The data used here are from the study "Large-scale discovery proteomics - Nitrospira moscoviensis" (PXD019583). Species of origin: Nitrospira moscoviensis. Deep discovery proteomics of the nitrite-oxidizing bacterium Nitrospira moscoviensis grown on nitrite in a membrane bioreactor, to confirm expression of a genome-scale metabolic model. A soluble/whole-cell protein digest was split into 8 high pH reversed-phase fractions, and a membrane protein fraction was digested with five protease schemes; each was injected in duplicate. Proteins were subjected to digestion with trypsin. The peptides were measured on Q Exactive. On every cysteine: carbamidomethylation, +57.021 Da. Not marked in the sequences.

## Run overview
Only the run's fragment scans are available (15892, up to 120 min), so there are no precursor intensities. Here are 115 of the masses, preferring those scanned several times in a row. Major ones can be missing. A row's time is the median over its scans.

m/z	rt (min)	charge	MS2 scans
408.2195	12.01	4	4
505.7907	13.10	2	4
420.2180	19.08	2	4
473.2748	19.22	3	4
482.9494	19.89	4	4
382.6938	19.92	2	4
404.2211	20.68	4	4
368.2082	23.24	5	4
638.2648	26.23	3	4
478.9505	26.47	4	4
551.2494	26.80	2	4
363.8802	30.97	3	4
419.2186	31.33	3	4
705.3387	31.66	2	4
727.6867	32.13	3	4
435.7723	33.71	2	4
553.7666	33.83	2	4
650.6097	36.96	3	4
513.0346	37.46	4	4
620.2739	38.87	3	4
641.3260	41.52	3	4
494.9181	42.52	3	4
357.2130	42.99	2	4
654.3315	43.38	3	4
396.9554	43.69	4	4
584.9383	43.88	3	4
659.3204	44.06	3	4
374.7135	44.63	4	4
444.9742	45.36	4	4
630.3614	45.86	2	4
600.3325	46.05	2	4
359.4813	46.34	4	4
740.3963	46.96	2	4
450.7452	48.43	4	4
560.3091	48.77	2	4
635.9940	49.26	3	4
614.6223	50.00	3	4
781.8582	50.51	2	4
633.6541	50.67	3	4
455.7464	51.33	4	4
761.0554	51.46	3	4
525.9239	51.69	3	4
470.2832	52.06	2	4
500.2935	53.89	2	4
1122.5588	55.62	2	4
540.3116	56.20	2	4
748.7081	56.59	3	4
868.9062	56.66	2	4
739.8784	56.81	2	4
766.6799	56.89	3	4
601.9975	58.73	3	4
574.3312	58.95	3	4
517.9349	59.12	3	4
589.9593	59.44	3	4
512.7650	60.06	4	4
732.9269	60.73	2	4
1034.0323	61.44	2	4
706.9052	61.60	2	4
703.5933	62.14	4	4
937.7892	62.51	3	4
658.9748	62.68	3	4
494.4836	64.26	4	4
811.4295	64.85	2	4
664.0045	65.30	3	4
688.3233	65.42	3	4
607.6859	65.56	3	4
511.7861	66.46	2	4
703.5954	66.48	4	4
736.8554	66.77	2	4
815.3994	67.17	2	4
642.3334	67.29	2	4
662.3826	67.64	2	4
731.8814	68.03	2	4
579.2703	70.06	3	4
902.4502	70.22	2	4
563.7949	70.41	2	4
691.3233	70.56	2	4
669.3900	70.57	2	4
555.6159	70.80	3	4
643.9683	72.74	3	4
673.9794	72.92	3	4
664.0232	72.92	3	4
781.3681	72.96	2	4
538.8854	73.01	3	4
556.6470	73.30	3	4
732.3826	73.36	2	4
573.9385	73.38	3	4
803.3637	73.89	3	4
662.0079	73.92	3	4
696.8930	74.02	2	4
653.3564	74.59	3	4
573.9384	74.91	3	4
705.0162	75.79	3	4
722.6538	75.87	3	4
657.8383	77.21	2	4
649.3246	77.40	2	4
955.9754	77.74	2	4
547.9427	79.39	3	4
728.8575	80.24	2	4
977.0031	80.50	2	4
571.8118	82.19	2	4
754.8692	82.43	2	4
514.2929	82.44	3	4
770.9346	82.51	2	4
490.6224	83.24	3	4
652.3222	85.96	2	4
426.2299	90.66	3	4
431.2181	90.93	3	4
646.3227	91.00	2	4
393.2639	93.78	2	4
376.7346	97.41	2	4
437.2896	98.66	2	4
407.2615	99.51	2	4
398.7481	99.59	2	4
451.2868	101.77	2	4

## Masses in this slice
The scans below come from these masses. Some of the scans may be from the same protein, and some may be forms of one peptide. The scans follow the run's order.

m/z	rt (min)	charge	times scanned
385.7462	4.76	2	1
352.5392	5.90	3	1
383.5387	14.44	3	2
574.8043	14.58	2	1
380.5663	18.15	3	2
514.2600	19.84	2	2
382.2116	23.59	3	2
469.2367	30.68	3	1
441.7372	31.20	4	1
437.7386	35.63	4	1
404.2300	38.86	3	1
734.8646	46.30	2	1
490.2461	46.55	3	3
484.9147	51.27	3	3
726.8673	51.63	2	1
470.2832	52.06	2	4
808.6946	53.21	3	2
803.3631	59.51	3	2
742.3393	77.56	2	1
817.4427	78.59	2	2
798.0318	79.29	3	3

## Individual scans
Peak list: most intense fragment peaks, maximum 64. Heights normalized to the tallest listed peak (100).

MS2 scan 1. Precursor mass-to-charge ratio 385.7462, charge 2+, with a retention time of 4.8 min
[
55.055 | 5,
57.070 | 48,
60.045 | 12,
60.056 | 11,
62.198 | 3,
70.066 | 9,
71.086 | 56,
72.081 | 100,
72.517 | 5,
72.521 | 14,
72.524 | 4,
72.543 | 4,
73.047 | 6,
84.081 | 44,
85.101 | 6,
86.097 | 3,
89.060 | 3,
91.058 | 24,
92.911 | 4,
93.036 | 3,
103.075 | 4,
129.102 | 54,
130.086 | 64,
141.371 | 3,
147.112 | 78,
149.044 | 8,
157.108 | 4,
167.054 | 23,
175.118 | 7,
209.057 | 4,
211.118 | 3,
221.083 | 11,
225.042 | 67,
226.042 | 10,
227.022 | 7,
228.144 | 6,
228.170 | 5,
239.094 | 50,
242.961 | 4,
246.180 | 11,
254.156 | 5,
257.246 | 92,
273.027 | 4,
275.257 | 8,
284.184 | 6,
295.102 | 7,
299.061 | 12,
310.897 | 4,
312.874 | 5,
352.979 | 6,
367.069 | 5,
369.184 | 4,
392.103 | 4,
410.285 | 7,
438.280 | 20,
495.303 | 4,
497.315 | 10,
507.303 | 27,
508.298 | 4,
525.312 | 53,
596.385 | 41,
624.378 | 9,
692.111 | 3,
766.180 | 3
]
Peak assignments:
ion	m/z
immonium S	60.045
immonium P	70.066
immonium V	72.081
immonium K-NH3	84.081
immonium L/I	86.097
y1-H2O	129.102
y1-NH3	130.086
y1	147.112
b2-NH3	211.118
b2	228.144
y2-H2O	228.170
y2	246.180
b5-H2O++	254.156
a4	410.285
b4	438.280
a5	497.315
b5-H2O	507.303
b5	525.312
a6	596.385
b6	624.378
First choice: RAPLSVK (prob. 95%)
Source protein: Isocitrate dehydrogenase [NADP] (idh, A0A0K2G8E9)

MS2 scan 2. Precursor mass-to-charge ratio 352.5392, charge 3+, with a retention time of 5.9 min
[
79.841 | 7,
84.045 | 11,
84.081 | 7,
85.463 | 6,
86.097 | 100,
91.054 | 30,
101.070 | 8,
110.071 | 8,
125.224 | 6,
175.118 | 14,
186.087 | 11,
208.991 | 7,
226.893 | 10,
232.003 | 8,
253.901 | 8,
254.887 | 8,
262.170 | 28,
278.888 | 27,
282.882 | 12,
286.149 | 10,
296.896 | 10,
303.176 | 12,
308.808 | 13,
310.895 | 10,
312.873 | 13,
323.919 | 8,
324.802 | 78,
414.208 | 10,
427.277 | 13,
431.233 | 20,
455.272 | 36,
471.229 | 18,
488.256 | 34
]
Peak assignments:
ion	m/z
immonium Q-NH3	84.045
immonium L/I	86.097
immonium Q	101.070
y1	175.118
internal GQ	186.087
y2-NH3	286.149
y2	303.176
y3-NH3	414.208
a4	427.277
y3	431.233
b4	455.272
y4-NH3	471.229
y4	488.256
First choice: IRGQLGQQR (prob. 99%)
Source protein: Outer membrane protein assembly factor BamA (NITMOv2_3540, A0A0K2GH52)

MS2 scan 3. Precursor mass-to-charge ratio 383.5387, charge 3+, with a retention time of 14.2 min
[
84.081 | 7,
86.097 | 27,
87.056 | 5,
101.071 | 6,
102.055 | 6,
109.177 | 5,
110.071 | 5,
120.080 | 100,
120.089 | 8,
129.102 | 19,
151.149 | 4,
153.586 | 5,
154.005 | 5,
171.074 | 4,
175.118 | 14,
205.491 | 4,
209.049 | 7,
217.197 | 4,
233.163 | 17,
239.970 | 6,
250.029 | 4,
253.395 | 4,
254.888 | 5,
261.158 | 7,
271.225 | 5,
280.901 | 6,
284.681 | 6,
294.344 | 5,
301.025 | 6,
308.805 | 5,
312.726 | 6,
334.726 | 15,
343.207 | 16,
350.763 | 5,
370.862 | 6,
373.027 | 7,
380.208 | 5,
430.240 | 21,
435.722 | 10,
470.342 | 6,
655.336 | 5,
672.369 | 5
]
Peak assignments:
ion	m/z
immonium K-NH3	84.081
immonium L/I	86.097
immonium N	87.056
immonium E	102.055
immonium F	120.080
y1	175.118
a2	233.163
b2	261.158
y3	343.207
y7++	380.208
y4	430.240
y8-H2O++	435.722
y6	672.369
First choice: FLESNKSPAR (prob. 99%)
Source protein: Isocitrate dehydrogenase [NADP] (idh, A0A0K2G8E9)

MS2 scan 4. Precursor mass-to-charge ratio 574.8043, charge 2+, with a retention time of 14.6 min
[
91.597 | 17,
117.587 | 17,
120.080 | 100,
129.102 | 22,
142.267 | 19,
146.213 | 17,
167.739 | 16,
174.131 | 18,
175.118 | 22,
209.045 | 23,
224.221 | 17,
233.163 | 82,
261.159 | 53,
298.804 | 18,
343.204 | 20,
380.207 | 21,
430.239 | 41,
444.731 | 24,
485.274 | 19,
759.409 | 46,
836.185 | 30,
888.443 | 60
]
The same neutral mass as scan 3, at another charge and at about the same time. The peaks in common include scan 3's b2, y1, y3, y4 and y7++.
Peak assignments:
ion	m/z
immonium F	120.080
y1	175.118
a2	233.163
b2	261.159
y3	343.204
y7++	380.207
y4	430.239
y8++	444.731
y7	759.409
y8	888.443
First choice: FLESNKSPAR (prob. 99%)
Source protein: Isocitrate dehydrogenase [NADP] (idh, A0A0K2G8E9)

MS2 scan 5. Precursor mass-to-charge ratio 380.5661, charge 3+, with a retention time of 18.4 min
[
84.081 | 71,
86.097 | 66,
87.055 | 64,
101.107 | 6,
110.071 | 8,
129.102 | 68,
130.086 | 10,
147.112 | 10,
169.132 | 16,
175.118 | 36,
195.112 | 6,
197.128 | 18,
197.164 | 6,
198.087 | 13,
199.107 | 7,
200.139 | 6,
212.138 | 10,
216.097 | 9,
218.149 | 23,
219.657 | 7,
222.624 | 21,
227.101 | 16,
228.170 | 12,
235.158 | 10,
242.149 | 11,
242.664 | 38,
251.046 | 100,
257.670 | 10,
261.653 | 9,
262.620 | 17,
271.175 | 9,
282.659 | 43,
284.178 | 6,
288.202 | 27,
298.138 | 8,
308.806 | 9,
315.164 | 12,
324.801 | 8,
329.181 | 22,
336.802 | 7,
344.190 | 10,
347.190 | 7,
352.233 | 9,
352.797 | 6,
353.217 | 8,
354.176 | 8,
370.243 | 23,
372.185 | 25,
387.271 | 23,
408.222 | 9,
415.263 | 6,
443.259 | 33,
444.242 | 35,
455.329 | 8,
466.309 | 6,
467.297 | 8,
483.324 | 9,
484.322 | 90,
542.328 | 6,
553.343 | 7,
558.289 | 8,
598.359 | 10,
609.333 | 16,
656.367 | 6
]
Peak assignments:
ion	m/z
immonium K-NH3	84.081
immonium L/I	86.097
immonium N	87.055
immonium K	101.107
y1	175.118
internal GSA-H2O	198.087
internal GSA	216.097
b2	228.170
y4++	242.664
y2-NH3	271.175
y2	288.202
internal GSAV	315.164
internal KGSA	344.190
y3-NH3	370.243
internal SAVN	372.185
y3	387.271
a5	415.263
b5	443.259
y4-H2O	466.309
y4-NH3	467.297
y4	484.322
b6	542.328
y5	598.359
b7	656.367
First choice: VKGSAVNPVLR (prob. 98%)
Source protein: Isocitrate dehydrogenase [NADP] (idh, A0A0K2G8E9)

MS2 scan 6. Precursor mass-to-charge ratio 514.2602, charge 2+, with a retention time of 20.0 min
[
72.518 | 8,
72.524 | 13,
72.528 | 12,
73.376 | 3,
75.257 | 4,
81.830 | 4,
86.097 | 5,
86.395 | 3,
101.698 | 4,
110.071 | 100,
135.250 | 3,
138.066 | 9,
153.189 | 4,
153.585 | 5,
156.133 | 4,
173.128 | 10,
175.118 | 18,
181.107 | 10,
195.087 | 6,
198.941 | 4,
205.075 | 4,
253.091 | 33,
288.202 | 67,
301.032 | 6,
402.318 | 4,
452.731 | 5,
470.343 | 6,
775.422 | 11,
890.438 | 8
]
Peak assignments:
ion	m/z
immonium L/I	86.097
immonium H	110.071
y1	175.118
b2	253.091
y2	288.202
y7	775.422
First choice: HDTTGLDIR (prob. 90%)
Source protein: Isocitrate dehydrogenase [NADP] (idh, A0A0K2G8E9)

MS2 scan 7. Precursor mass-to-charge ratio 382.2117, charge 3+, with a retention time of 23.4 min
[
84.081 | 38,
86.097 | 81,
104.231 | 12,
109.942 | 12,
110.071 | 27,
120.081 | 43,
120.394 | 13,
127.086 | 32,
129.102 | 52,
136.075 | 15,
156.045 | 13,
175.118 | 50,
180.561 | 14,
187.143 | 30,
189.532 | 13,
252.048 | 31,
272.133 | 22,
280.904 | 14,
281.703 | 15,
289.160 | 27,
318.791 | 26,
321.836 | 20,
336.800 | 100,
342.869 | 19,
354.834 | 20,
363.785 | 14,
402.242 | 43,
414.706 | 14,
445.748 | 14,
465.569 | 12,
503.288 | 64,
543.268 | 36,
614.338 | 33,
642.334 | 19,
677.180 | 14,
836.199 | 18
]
Peak assignments:
ion	m/z
immonium L/I	86.097
y1	175.118
y2-NH3	272.133
y2	289.160
y3	402.242
y4	503.288
b5	543.268
a6	614.338
b6	642.334
First choice: AMRPSVTLNR (prob. 99%)
Source protein: Isocitrate dehydrogenase [NADP] (idh, A0A0K2G8E9)

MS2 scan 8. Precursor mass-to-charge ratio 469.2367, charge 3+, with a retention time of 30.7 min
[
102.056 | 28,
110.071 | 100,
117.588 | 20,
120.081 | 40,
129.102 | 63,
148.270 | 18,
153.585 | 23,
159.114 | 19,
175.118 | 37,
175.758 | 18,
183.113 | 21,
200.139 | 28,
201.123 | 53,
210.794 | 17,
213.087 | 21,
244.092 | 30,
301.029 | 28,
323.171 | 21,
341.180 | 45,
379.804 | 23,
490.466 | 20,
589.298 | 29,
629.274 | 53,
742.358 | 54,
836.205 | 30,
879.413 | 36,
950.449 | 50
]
Peak assignments:
ion	m/z
immonium H	110.071
y1	175.118
a2	201.123
internal EN	244.092
y10++	589.298
y5	629.274
y6	742.358
y7	879.413
y8	950.449
First choice: VENIAHLMGHER (prob. 99%)
Source protein: UDP-glucuronate decarboxylase (Uxs, A0A0K2GFL2)

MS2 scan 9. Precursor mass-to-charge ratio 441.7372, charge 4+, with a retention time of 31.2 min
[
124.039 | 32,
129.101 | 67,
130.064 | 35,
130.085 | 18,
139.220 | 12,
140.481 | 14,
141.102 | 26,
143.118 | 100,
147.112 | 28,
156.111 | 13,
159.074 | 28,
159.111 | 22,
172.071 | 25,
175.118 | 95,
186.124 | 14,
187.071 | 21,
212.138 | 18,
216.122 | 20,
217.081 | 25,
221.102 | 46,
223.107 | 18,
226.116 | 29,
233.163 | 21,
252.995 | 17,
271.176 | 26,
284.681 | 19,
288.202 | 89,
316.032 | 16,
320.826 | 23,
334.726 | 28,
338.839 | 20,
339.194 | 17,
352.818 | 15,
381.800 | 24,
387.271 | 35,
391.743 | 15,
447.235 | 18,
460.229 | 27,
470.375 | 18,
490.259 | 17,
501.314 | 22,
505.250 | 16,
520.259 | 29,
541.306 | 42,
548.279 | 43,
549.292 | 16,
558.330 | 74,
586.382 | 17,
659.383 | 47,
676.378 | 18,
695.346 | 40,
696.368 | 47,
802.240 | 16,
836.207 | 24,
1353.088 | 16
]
Peak assignments:
ion	m/z
y1	175.118
b2-CH4SO	212.138
y2-NH3	271.176
y2	288.202
y3	387.271
b8++	460.229
y4	501.314
y5-NH3	541.306
y5	558.330
y6	659.383
First choice: M[Oxidation]KEGKDTISVTGNVLR (prob. 90%)
Source protein: Isocitrate dehydrogenase [NADP] (idh, A0A0K2G8E9)

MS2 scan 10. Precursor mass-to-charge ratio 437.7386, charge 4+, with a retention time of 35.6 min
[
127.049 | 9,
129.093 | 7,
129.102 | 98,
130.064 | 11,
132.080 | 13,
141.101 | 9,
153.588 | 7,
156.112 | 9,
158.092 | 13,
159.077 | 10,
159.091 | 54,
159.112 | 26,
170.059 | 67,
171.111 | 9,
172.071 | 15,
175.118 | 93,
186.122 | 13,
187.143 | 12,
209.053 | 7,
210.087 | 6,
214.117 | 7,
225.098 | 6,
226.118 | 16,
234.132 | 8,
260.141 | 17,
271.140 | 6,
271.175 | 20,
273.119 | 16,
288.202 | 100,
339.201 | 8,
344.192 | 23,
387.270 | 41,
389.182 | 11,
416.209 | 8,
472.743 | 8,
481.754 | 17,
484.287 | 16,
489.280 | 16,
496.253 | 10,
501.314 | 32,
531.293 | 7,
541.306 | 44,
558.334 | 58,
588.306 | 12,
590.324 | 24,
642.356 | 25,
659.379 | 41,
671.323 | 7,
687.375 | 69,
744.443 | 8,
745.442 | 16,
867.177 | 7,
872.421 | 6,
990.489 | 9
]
Against scan 9, this peptide measures about 15.99 Da lighter. Recurring here: scan 9's y1, y2, y3, y4, y5 and y6.
Peak assignments:
ion	m/z
y1-NH3	158.092
internal TG	159.077
internal GN	172.071
y1	175.118
internal GK	186.122
internal NV	214.117
b2	260.141
internal GNV	271.140
y2-NH3	271.175
internal TGN	273.119
y2	288.202
y3	387.270
b3	389.182
y4-NH3	484.287
y4	501.314
y5-NH3	541.306
y5	558.334
y6-NH3	642.356
y6	659.379
b9	990.489
First choice: MKEGKDTISVTGNVLR (prob. 98%)
Source protein: Isocitrate dehydrogenase [NADP] (idh, A0A0K2G8E9)

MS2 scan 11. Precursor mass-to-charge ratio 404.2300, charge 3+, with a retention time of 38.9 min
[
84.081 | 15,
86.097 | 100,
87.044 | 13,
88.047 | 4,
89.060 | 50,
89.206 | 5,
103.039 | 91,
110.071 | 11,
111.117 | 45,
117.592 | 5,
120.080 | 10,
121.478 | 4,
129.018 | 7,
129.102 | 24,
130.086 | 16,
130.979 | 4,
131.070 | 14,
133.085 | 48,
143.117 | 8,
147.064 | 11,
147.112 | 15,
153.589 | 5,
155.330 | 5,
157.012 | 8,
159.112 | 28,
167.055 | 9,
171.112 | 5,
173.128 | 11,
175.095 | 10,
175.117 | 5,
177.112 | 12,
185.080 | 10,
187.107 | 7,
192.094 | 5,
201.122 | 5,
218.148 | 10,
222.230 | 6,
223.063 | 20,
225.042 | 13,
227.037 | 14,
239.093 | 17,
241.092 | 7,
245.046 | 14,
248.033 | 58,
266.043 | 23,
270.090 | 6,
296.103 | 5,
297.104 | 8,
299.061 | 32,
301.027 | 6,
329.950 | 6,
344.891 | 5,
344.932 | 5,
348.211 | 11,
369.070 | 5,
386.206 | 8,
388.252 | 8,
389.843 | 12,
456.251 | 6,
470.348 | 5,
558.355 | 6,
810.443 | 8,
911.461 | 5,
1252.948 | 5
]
Peak assignments:
ion	m/z
immonium K-NH3	84.081
immonium L/I	86.097
immonium H	110.071
y1-H2O	129.102
y1-NH3	130.086
y1	147.112
a2	173.128
b2	201.122
y2	218.148
y7++	348.211
y4	388.252
y9++	456.251
y6	558.355
y8	810.443
First choice: LSVTDHGIGIAK (prob. 99%)
Source protein: histidine kinase (cztS, A0A0K2G7R8)

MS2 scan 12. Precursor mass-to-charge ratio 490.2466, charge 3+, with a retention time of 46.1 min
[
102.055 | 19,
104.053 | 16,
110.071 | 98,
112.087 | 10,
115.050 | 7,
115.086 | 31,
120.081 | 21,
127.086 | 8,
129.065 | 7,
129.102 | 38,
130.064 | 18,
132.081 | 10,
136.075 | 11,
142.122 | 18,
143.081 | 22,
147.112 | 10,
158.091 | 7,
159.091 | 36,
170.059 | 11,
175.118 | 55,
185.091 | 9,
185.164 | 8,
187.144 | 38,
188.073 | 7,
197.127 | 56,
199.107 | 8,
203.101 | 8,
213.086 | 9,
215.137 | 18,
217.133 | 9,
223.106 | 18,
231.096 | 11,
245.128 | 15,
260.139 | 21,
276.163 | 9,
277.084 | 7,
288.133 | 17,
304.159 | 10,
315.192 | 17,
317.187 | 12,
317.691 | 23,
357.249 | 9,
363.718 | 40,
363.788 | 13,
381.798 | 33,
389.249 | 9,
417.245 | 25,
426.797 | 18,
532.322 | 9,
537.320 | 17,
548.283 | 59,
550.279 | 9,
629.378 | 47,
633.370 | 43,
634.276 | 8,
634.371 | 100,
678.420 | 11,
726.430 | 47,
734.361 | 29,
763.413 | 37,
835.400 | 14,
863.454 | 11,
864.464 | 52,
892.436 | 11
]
Peak assignments:
ion	m/z
immonium E	102.055
immonium M	104.053
immonium H	110.071
immonium R-NH3	112.087
y1-NH3	158.091
y1	175.118
b2-CH4SO	213.086
b2	277.084
y5++	315.192
y6++	363.718
y4	532.322
y5	629.378
y6	726.430
First choice: M[Oxidation]EESIHPPMIIR (prob. 90%)
Source protein: Putative Tn7-like transposition protein C (NITMOv2_0118, A0A0K2G6J0)

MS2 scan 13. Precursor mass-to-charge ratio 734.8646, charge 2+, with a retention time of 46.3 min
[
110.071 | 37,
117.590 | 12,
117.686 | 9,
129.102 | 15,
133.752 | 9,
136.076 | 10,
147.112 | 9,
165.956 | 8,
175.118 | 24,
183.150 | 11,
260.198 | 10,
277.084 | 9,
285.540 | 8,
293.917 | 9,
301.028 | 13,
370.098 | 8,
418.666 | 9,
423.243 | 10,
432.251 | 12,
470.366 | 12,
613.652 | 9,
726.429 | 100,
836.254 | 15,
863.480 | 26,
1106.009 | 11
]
The same neutral mass as scan 12, at another charge and at about the same time. Recurring here: that scan's b2, y1 and y6.
Peak assignments:
ion	m/z
immonium H	110.071
y1	175.118
b2	277.084
y7++	432.251
y6	726.429
y7	863.480
First choice: M[Oxidation]EESIHPPMIIR (prob. 90%)
Source protein: Putative Tn7-like transposition protein C (NITMOv2_0118, A0A0K2G6J0)

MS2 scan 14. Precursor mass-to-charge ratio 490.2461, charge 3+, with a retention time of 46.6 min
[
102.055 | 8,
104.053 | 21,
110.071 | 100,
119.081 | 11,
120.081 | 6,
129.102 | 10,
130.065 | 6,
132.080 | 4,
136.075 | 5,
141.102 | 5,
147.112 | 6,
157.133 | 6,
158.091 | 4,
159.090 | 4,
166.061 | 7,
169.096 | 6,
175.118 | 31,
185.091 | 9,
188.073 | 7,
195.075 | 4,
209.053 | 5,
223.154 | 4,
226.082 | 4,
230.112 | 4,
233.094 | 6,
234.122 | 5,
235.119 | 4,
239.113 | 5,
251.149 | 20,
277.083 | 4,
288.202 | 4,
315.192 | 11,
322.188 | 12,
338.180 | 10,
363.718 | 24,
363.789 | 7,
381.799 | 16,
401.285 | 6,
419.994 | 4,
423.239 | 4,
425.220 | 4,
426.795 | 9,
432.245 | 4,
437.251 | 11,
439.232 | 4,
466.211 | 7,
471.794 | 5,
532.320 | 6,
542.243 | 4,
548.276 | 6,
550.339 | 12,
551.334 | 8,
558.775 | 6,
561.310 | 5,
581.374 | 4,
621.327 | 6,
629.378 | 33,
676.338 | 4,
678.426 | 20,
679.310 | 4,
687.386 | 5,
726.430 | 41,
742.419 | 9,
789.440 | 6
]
Same precursor as scan 12 and at about the same time. Shared peaks include that scan's b2, y1, y4, y5, y5++, y6 and y6++.
Peak assignments:
ion	m/z
immonium E	102.055
immonium M	104.053
immonium H	110.071
y1-NH3	158.091
y1	175.118
internal IH-CO	223.154
internal HP	235.119
internal IH	251.149
b2	277.083
y2	288.202
y5++	315.192
internal SIH	338.180
y6++	363.718
y3	401.285
y7++	432.245
internal PPMI	439.232
y4	532.320
b5-CH4SO	542.243
y5	629.378
y6	726.430
First choice: M[Oxidation]EESIHPPMIIR (prob. 99%)
Source protein: Putative Tn7-like transposition protein C (NITMOv2_0118, A0A0K2G6J0)

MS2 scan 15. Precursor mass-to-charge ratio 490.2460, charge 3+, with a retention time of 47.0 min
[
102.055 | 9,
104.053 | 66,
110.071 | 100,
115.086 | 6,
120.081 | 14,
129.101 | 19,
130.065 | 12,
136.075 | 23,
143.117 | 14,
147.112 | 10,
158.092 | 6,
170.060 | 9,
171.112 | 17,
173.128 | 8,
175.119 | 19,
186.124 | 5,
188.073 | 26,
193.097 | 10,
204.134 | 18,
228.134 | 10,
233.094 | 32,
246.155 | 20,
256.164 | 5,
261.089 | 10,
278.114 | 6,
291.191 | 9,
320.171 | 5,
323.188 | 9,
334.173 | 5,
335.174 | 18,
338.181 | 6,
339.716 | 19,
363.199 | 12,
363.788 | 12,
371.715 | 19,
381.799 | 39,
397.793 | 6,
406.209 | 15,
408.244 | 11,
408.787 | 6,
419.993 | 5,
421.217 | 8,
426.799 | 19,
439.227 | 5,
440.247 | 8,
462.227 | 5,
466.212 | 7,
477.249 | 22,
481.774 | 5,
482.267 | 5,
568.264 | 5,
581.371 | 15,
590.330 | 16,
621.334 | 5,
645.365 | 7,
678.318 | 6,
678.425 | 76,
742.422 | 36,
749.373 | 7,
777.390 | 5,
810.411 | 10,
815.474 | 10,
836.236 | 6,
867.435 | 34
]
Peak assignments:
ion	m/z
immonium E	102.055
immonium M	104.053
immonium H	110.071
y1-NH3	158.092
y1	175.119
a2	233.094
b2	261.089
y5-CH4SO++	291.191
internal SIH-H2O	320.171
y5++	323.188
internal SIH	338.181
y6-CH4SO++	339.716
y6-NH3++	363.199
y6++	371.715
y7-CH4SO++	408.244
y7++	440.247
y5-CH4SO	581.371
y5	645.365
y6-CH4SO	678.425
y6	742.422
First choice: MEESIHPPM[Oxidation]IIR (prob. 90%)
Source protein: Putative Tn7-like transposition protein C (NITMOv2_0118, A0A0K2G6J0)
Further peaks fit a co-eluting peptide: LGGYLAAMGK (2+), giving y1 147.112, b2 171.112, y2 204.134, b3 228.134, y3 335.174, y4 406.209, y5 477.249, y6 590.330, b8 777.390, y8 810.411, y9 867.435

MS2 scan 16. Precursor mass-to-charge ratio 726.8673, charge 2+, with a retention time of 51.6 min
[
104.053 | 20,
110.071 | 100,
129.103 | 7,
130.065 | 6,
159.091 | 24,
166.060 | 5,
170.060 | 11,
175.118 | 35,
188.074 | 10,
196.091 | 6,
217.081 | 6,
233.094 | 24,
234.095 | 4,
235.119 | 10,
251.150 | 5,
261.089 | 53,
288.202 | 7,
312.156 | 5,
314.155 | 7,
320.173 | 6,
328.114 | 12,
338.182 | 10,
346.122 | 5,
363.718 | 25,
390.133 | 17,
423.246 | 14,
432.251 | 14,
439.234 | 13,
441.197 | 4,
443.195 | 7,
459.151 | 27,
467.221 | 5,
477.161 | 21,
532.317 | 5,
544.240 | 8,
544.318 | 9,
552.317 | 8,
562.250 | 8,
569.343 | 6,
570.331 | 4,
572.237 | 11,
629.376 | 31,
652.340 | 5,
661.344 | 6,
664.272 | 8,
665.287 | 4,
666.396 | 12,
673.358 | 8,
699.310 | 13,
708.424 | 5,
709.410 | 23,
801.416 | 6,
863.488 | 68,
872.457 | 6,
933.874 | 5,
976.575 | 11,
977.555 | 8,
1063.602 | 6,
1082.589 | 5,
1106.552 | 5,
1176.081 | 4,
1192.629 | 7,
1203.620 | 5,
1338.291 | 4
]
Relative to scan 13, this peptide measures about 15.99 Da lighter. Recurring here: that scan's y1, y7 and y7++. Shifted by that mass: that scan's b2 to 261.089.
Peak assignments:
ion	m/z
immonium M	104.053
immonium H	110.071
y1	175.118
internal ES	217.081
a2	233.094
internal HP	235.119
internal IH	251.150
b2	261.089
y2	288.202
internal SIH-H2O	320.173
internal EES-H2O	328.114
internal SIH	338.182
internal EES	346.122
y6++	363.718
b3	390.133
y7++	432.251
internal PPMI	439.234
b4-H2O	459.151
internal ESIH	467.221
b4	477.161
y4	532.317
internal PPMII	552.317
b5-H2O	572.237
y5	629.376
y11-H2O++	652.340
y11++	661.344
y6-NH3	709.410
y7	863.488
y8	976.575
y9	1063.602
y10	1192.629
First choice: MEESIHPPMIIR (prob. 99%)
Source protein: Putative Tn7-like transposition protein C (NITMOv2_0118, A0A0K2G6J0)
Further peaks fit a co-eluting peptide: WGGSAEAGHASSPLAQEAGQLR (3+), giving y5 544.318, y6 673.358, y7 801.416, y8 872.457, y10 1082.589

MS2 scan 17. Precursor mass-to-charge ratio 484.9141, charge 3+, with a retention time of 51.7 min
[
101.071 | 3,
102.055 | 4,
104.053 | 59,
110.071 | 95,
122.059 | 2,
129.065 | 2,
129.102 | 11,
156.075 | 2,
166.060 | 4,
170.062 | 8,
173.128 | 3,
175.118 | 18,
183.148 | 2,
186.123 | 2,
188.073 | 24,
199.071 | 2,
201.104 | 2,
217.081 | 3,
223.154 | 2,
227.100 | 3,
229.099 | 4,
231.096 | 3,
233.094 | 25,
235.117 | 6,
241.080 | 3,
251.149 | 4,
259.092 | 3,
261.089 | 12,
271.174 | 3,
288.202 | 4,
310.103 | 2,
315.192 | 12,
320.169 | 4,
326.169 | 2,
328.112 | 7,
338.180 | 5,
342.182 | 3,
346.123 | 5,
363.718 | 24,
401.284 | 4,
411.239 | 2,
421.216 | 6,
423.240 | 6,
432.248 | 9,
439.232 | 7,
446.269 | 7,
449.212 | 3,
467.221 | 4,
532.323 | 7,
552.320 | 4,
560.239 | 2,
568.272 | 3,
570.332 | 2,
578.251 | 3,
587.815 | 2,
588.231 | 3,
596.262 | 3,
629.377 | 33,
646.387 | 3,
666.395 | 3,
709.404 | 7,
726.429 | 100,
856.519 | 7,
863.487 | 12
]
The same neutral mass as scan 16, in a different charge state and at about the same time. The peaks in common include scan 16's b2, y1, y2, y4, y5, y6++, y7 and y7++.
Peak assignments:
ion	m/z
immonium E	102.055
immonium M	104.053
immonium H	110.071
y1	175.118
internal ES-H2O	199.071
internal PM-CO	201.104
internal ES	217.081
internal IH-CO	223.154
internal PM	229.099
internal EE-CO	231.096
a2	233.094
internal HP	235.117
internal EE-H2O	241.080
internal IH	251.149
internal EE	259.092
b2	261.089
y2-NH3	271.174
y2	288.202
y5++	315.192
internal SIH-H2O	320.169
internal EES-H2O	328.112
internal SIH	338.180
internal PMI	342.182
internal EES	346.123
y6++	363.718
y3	401.284
y7++	432.248
internal PPMI	439.232
internal ESIH	467.221
y4	532.323
internal PPMII	552.320
y10-H2O++	587.815
y5	629.377
y6-NH3	709.404
y6	726.429
y7	863.487
First choice: MEESIHPPMIIR (prob. 99%)
Source protein: Putative Tn7-like transposition protein C (NITMOv2_0118, A0A0K2G6J0)

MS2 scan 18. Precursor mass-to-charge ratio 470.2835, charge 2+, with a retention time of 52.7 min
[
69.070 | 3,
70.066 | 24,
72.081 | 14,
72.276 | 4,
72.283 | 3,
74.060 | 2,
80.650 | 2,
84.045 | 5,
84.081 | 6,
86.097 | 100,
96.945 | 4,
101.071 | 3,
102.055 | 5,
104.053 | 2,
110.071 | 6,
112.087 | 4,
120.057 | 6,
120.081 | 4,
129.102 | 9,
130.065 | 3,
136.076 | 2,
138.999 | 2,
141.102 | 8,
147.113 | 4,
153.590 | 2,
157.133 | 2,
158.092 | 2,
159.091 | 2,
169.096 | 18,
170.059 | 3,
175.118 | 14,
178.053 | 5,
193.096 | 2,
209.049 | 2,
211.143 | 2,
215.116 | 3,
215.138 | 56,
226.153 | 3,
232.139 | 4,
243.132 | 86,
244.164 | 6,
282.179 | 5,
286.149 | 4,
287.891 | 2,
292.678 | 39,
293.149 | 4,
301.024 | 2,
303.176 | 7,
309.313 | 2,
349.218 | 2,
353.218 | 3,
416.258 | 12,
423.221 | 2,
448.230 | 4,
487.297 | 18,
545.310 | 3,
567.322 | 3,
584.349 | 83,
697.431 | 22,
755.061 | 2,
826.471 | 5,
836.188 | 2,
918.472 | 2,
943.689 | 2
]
Peak assignments:
ion	m/z
immonium P	70.066
immonium E-H2O	84.045
immonium L/I	86.097
immonium E	102.055
immonium R-NH3	112.087
internal PA-CO	141.102
y1-NH3	158.092
internal PA	169.096
y1	175.118
internal LP	211.143
y2-NH3	215.116
a2	215.138
y2	232.139
b2	243.132
internal LPA	282.179
y3-NH3	286.149
y6++	292.678
y3	303.176
y7++	349.218
internal PAIA	353.218
y4	416.258
y5	487.297
y6-NH3	567.322
y6	584.349
y7	697.431
y8	826.471
First choice: IELPAIAGR (prob. 99%)
Source protein: Outer membrane protein assembly factor BamA (NITMOv2_3540, A0A0K2GH52)

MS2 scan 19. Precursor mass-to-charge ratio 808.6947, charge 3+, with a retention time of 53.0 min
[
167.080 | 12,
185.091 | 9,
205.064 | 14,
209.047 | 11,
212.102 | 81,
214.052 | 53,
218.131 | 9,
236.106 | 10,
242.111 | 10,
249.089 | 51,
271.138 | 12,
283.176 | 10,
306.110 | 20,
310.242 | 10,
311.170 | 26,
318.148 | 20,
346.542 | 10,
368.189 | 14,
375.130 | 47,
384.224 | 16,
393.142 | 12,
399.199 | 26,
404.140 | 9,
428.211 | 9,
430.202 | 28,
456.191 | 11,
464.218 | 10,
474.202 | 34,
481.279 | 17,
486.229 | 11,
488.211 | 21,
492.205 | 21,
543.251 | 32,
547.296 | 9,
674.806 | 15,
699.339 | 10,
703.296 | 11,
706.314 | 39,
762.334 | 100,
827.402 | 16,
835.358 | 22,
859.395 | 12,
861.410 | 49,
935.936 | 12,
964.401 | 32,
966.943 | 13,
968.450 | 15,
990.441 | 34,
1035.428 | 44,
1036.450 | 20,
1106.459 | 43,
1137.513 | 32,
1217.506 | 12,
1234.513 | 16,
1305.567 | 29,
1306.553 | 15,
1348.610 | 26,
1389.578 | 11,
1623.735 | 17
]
Peak assignments:
ion	m/z
b2-CH4SO	185.091
internal M[Oxidation]G	205.064
internal PN	212.102
b3-CH4SO	242.111
b2	249.089
internal NVG	271.138
b3	306.110
internal VPN	311.170
internal GLM[Oxidation]	318.148
internal PNVG	368.189
b4-H2O	375.130
internal NVGL	384.224
b4	393.142
y3	399.199
b5-CH4SO	428.211
a5	464.218
b5-H2O	474.202
y4	486.229
b5	492.205
y5	543.251
b7	703.296
y6	706.314
y7	835.358
b9	859.395
y8	964.401
y18++	966.943
y9	1035.428
y10	1106.459
y11-NH3	1217.506
y11	1234.513
y12	1305.567
First choice: TM[Oxidation]GSVPNVGLM[Oxidation]AQAAEEYGSHDK (prob. 99%)
Source protein: Isocitrate dehydrogenase [NADP] (idh, A0A0K2G8E9)

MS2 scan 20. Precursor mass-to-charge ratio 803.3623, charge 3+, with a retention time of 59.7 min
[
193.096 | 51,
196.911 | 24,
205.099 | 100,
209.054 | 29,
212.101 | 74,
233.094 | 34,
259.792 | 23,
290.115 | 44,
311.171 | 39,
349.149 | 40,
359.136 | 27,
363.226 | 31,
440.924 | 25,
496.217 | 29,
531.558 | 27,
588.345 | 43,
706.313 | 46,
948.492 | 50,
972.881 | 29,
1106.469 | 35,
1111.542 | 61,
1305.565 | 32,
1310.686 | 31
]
Against scan 19, this peptide measures about 16.00 Da lighter. Shared peaks include scan 19's y6, y10 and y12. Shifted by that mass: that scan's b2 to 233.094, b3 to 290.115.
Peak assignments:
ion	m/z
a2	205.099
b2	233.094
b3	290.115
internal VPN	311.171
b4-H2O	359.136
y6	706.313
y10	1106.469
y12	1305.565
First choice: TMGSVPNVGLM[Oxidation]AQAAEEYGSHDK (prob. 60%) or something unlisted (prob. 40%)
Source protein: Isocitrate dehydrogenase [NADP] (idh, A0A0K2G8E9), if the peptide is right

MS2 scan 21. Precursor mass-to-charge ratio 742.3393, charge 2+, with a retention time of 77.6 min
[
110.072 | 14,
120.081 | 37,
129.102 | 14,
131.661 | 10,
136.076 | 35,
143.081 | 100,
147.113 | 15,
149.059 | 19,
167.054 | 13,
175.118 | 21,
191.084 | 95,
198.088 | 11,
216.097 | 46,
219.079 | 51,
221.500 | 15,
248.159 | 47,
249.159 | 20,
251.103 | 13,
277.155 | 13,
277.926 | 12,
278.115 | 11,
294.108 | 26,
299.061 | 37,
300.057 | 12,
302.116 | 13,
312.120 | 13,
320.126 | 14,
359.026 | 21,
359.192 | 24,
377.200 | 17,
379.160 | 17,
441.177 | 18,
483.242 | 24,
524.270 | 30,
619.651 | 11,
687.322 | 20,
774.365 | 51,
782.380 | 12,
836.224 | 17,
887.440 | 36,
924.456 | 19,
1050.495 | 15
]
Peak assignments:
ion	m/z
immonium F	120.081
y1-H2O	129.102
immonium Y	136.076
y1	147.113
a2	191.084
internal TN-H2O	198.088
internal TN	216.097
b2	219.079
y2	248.159
internal YI-CO	249.159
internal SY	251.103
internal YI	277.155
b3-H2O	302.116
b3	320.126
y3-H2O	359.192
y3	377.200
internal TNY	379.160
y4	524.270
y5	687.322
y6	774.365
y7	887.440
y8	1050.495
First choice: SMTNYISYFETK (prob. 99%)
Source protein: Outer membrane protein assembly factor BamA (NITMOv2_3540, A0A0K2GH52)

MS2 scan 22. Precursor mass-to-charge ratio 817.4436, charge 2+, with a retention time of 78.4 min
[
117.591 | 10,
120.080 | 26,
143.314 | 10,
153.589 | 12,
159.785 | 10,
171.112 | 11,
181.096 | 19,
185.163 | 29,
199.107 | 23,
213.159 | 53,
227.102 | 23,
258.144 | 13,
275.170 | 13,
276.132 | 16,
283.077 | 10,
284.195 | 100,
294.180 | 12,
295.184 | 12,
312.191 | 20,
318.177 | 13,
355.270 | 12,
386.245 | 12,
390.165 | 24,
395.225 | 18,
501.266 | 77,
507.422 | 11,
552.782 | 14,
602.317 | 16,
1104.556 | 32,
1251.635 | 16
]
Peak assignments:
ion	m/z
immonium F	120.080
internal AV	171.112
internal TP-H2O	181.096
a2	185.163
internal TP	199.107
b2	213.159
internal PE	227.102
y2-NH3	258.144
y2	275.170
b3	284.195
internal LTP-H2O	294.180
internal LTP	312.191
internal PEY	390.165
y4	501.266
y9++	552.782
y5	602.317
y9	1104.556
y10	1251.635
First choice: VLAVFPEYLTPEQK (prob. 99%)
Source protein: Isocitrate dehydrogenase [NADP] (idh, A0A0K2G8E9)

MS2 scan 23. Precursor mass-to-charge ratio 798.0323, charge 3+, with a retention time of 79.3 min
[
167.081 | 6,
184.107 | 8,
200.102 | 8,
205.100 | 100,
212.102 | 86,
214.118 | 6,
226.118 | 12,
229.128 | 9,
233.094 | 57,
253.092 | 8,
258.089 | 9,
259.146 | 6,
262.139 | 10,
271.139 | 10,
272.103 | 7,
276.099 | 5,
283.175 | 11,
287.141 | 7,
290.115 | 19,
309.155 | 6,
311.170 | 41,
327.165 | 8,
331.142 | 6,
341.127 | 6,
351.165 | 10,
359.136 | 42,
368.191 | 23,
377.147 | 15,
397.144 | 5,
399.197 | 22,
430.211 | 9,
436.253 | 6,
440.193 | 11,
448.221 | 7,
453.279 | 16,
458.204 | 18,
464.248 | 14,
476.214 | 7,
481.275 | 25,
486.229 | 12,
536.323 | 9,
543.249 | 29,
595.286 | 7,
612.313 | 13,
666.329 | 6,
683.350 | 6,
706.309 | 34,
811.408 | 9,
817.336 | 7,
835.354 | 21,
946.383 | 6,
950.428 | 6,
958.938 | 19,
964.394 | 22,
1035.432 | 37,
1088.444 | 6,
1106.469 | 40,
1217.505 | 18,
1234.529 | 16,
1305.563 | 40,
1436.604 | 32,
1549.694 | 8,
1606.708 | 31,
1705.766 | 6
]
Against scan 19, the neutral mass is about 31.99 Da lighter. Shared peaks include that scan's y5, y6, y7, y8, y9, y10, y11 and y12.
Peak assignments:
ion	m/z
internal PN-CO	184.107
y3++	200.102
a2	205.100
internal PN	212.102
internal NV	214.118
b2	233.094
internal HD	253.092
internal MGS-H2O	258.089
y2	262.139
internal NVG	271.139
b3-H2O	272.103
internal MGS	276.099
b3	290.115
internal VPN	311.170
internal MAQ	331.142
b4-H2O	359.136
internal PNVG	368.191
b4	377.147
internal GSHD	397.144
y3	399.197
a5	448.221
b5-H2O	458.204
b5	476.214
internal PNVGL	481.275
y4	486.229
y5	543.249
internal PNVGLM	612.313
y6	706.309
y7-H2O	817.336
y7	835.354
y8-H2O	946.383
y18-NH3++	950.428
y18++	958.938
y8	964.394
y9	1035.432
y10	1106.469
y11-NH3	1217.505
y11	1234.529
y12	1305.563
y13	1436.604
y14	1549.694
y15	1606.708
y16	1705.766
First choice: TMGSVPNVGLMAQAAEEYGSHDK (prob. 99%)
Source protein: Isocitrate dehydrogenase [NADP] (idh, A0A0K2G8E9)

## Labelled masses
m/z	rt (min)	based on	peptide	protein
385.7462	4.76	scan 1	RAPLSVK	idh
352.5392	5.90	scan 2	IRGQLGQQR	Outer membrane protein assembly factor BamA (A0A0K2GH52)
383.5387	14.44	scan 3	FLESNKSPAR	idh
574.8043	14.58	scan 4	FLESNKSPAR	idh
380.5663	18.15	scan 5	VKGSAVNPVLR	idh
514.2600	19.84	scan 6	HDTTGLDIR	idh
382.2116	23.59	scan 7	AMRPSVTLNR	idh
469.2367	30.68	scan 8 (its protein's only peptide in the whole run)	VENIAHLMGHER	Uxs (rests on one peptide)
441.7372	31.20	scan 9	M[Oxidation]KEGKDTISVTGNVLR	idh
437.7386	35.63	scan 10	MKEGKDTISVTGNVLR	idh
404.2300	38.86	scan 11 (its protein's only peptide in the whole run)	LSVTDHGIGIAK	cztS (rests on one peptide)
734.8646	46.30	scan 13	M[Oxidation]EESIHPPMIIR	Putative Tn7-like transposition protein C (A0A0K2G6J0)
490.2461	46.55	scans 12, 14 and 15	M[Oxidation]EESIHPPMIIR	Putative Tn7-like transposition protein C (A0A0K2G6J0)
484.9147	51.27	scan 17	MEESIHPPMIIR	Putative Tn7-like transposition protein C (A0A0K2G6J0)
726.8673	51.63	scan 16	MEESIHPPMIIR	Putative Tn7-like transposition protein C (A0A0K2G6J0)
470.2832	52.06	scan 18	IELPAIAGR	Outer membrane protein assembly factor BamA (A0A0K2GH52)
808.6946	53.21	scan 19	TM[Oxidation]GSVPNVGLM[Oxidation]AQAAEEYGSHDK	idh
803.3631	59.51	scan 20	TMGSVPNVGLM[Oxidation]AQAAEEYGSHDK (uncertain)	idh, if the peptide is right
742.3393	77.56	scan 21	SMTNYISYFETK	Outer membrane protein assembly factor BamA (A0A0K2GH52)
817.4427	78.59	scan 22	VLAVFPEYLTPEQK	idh
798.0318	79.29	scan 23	TMGSVPNVGLMAQAAEEYGSHDK	idh

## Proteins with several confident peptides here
- Scans 1, 3, 4, 5, 6, 7, 9, 10, 19, 22 and 23: 8 peptides of Isocitrate dehydrogenase [NADP] (idh, A0A0K2G8E9). These scans cover residues 49-62, 130-140, 147-153, 404-426, 510-518, 533-548, 641-650 and 727-736 of its 743 residues. Scan 20 may belong here too.
- Scans 2, 18 and 21: 3 peptides of Outer membrane protein assembly factor BamA (NITMOv2_3540, A0A0K2GH52). These scans cover residues 55-63, 485-493 and 519-530 of its 780 residues.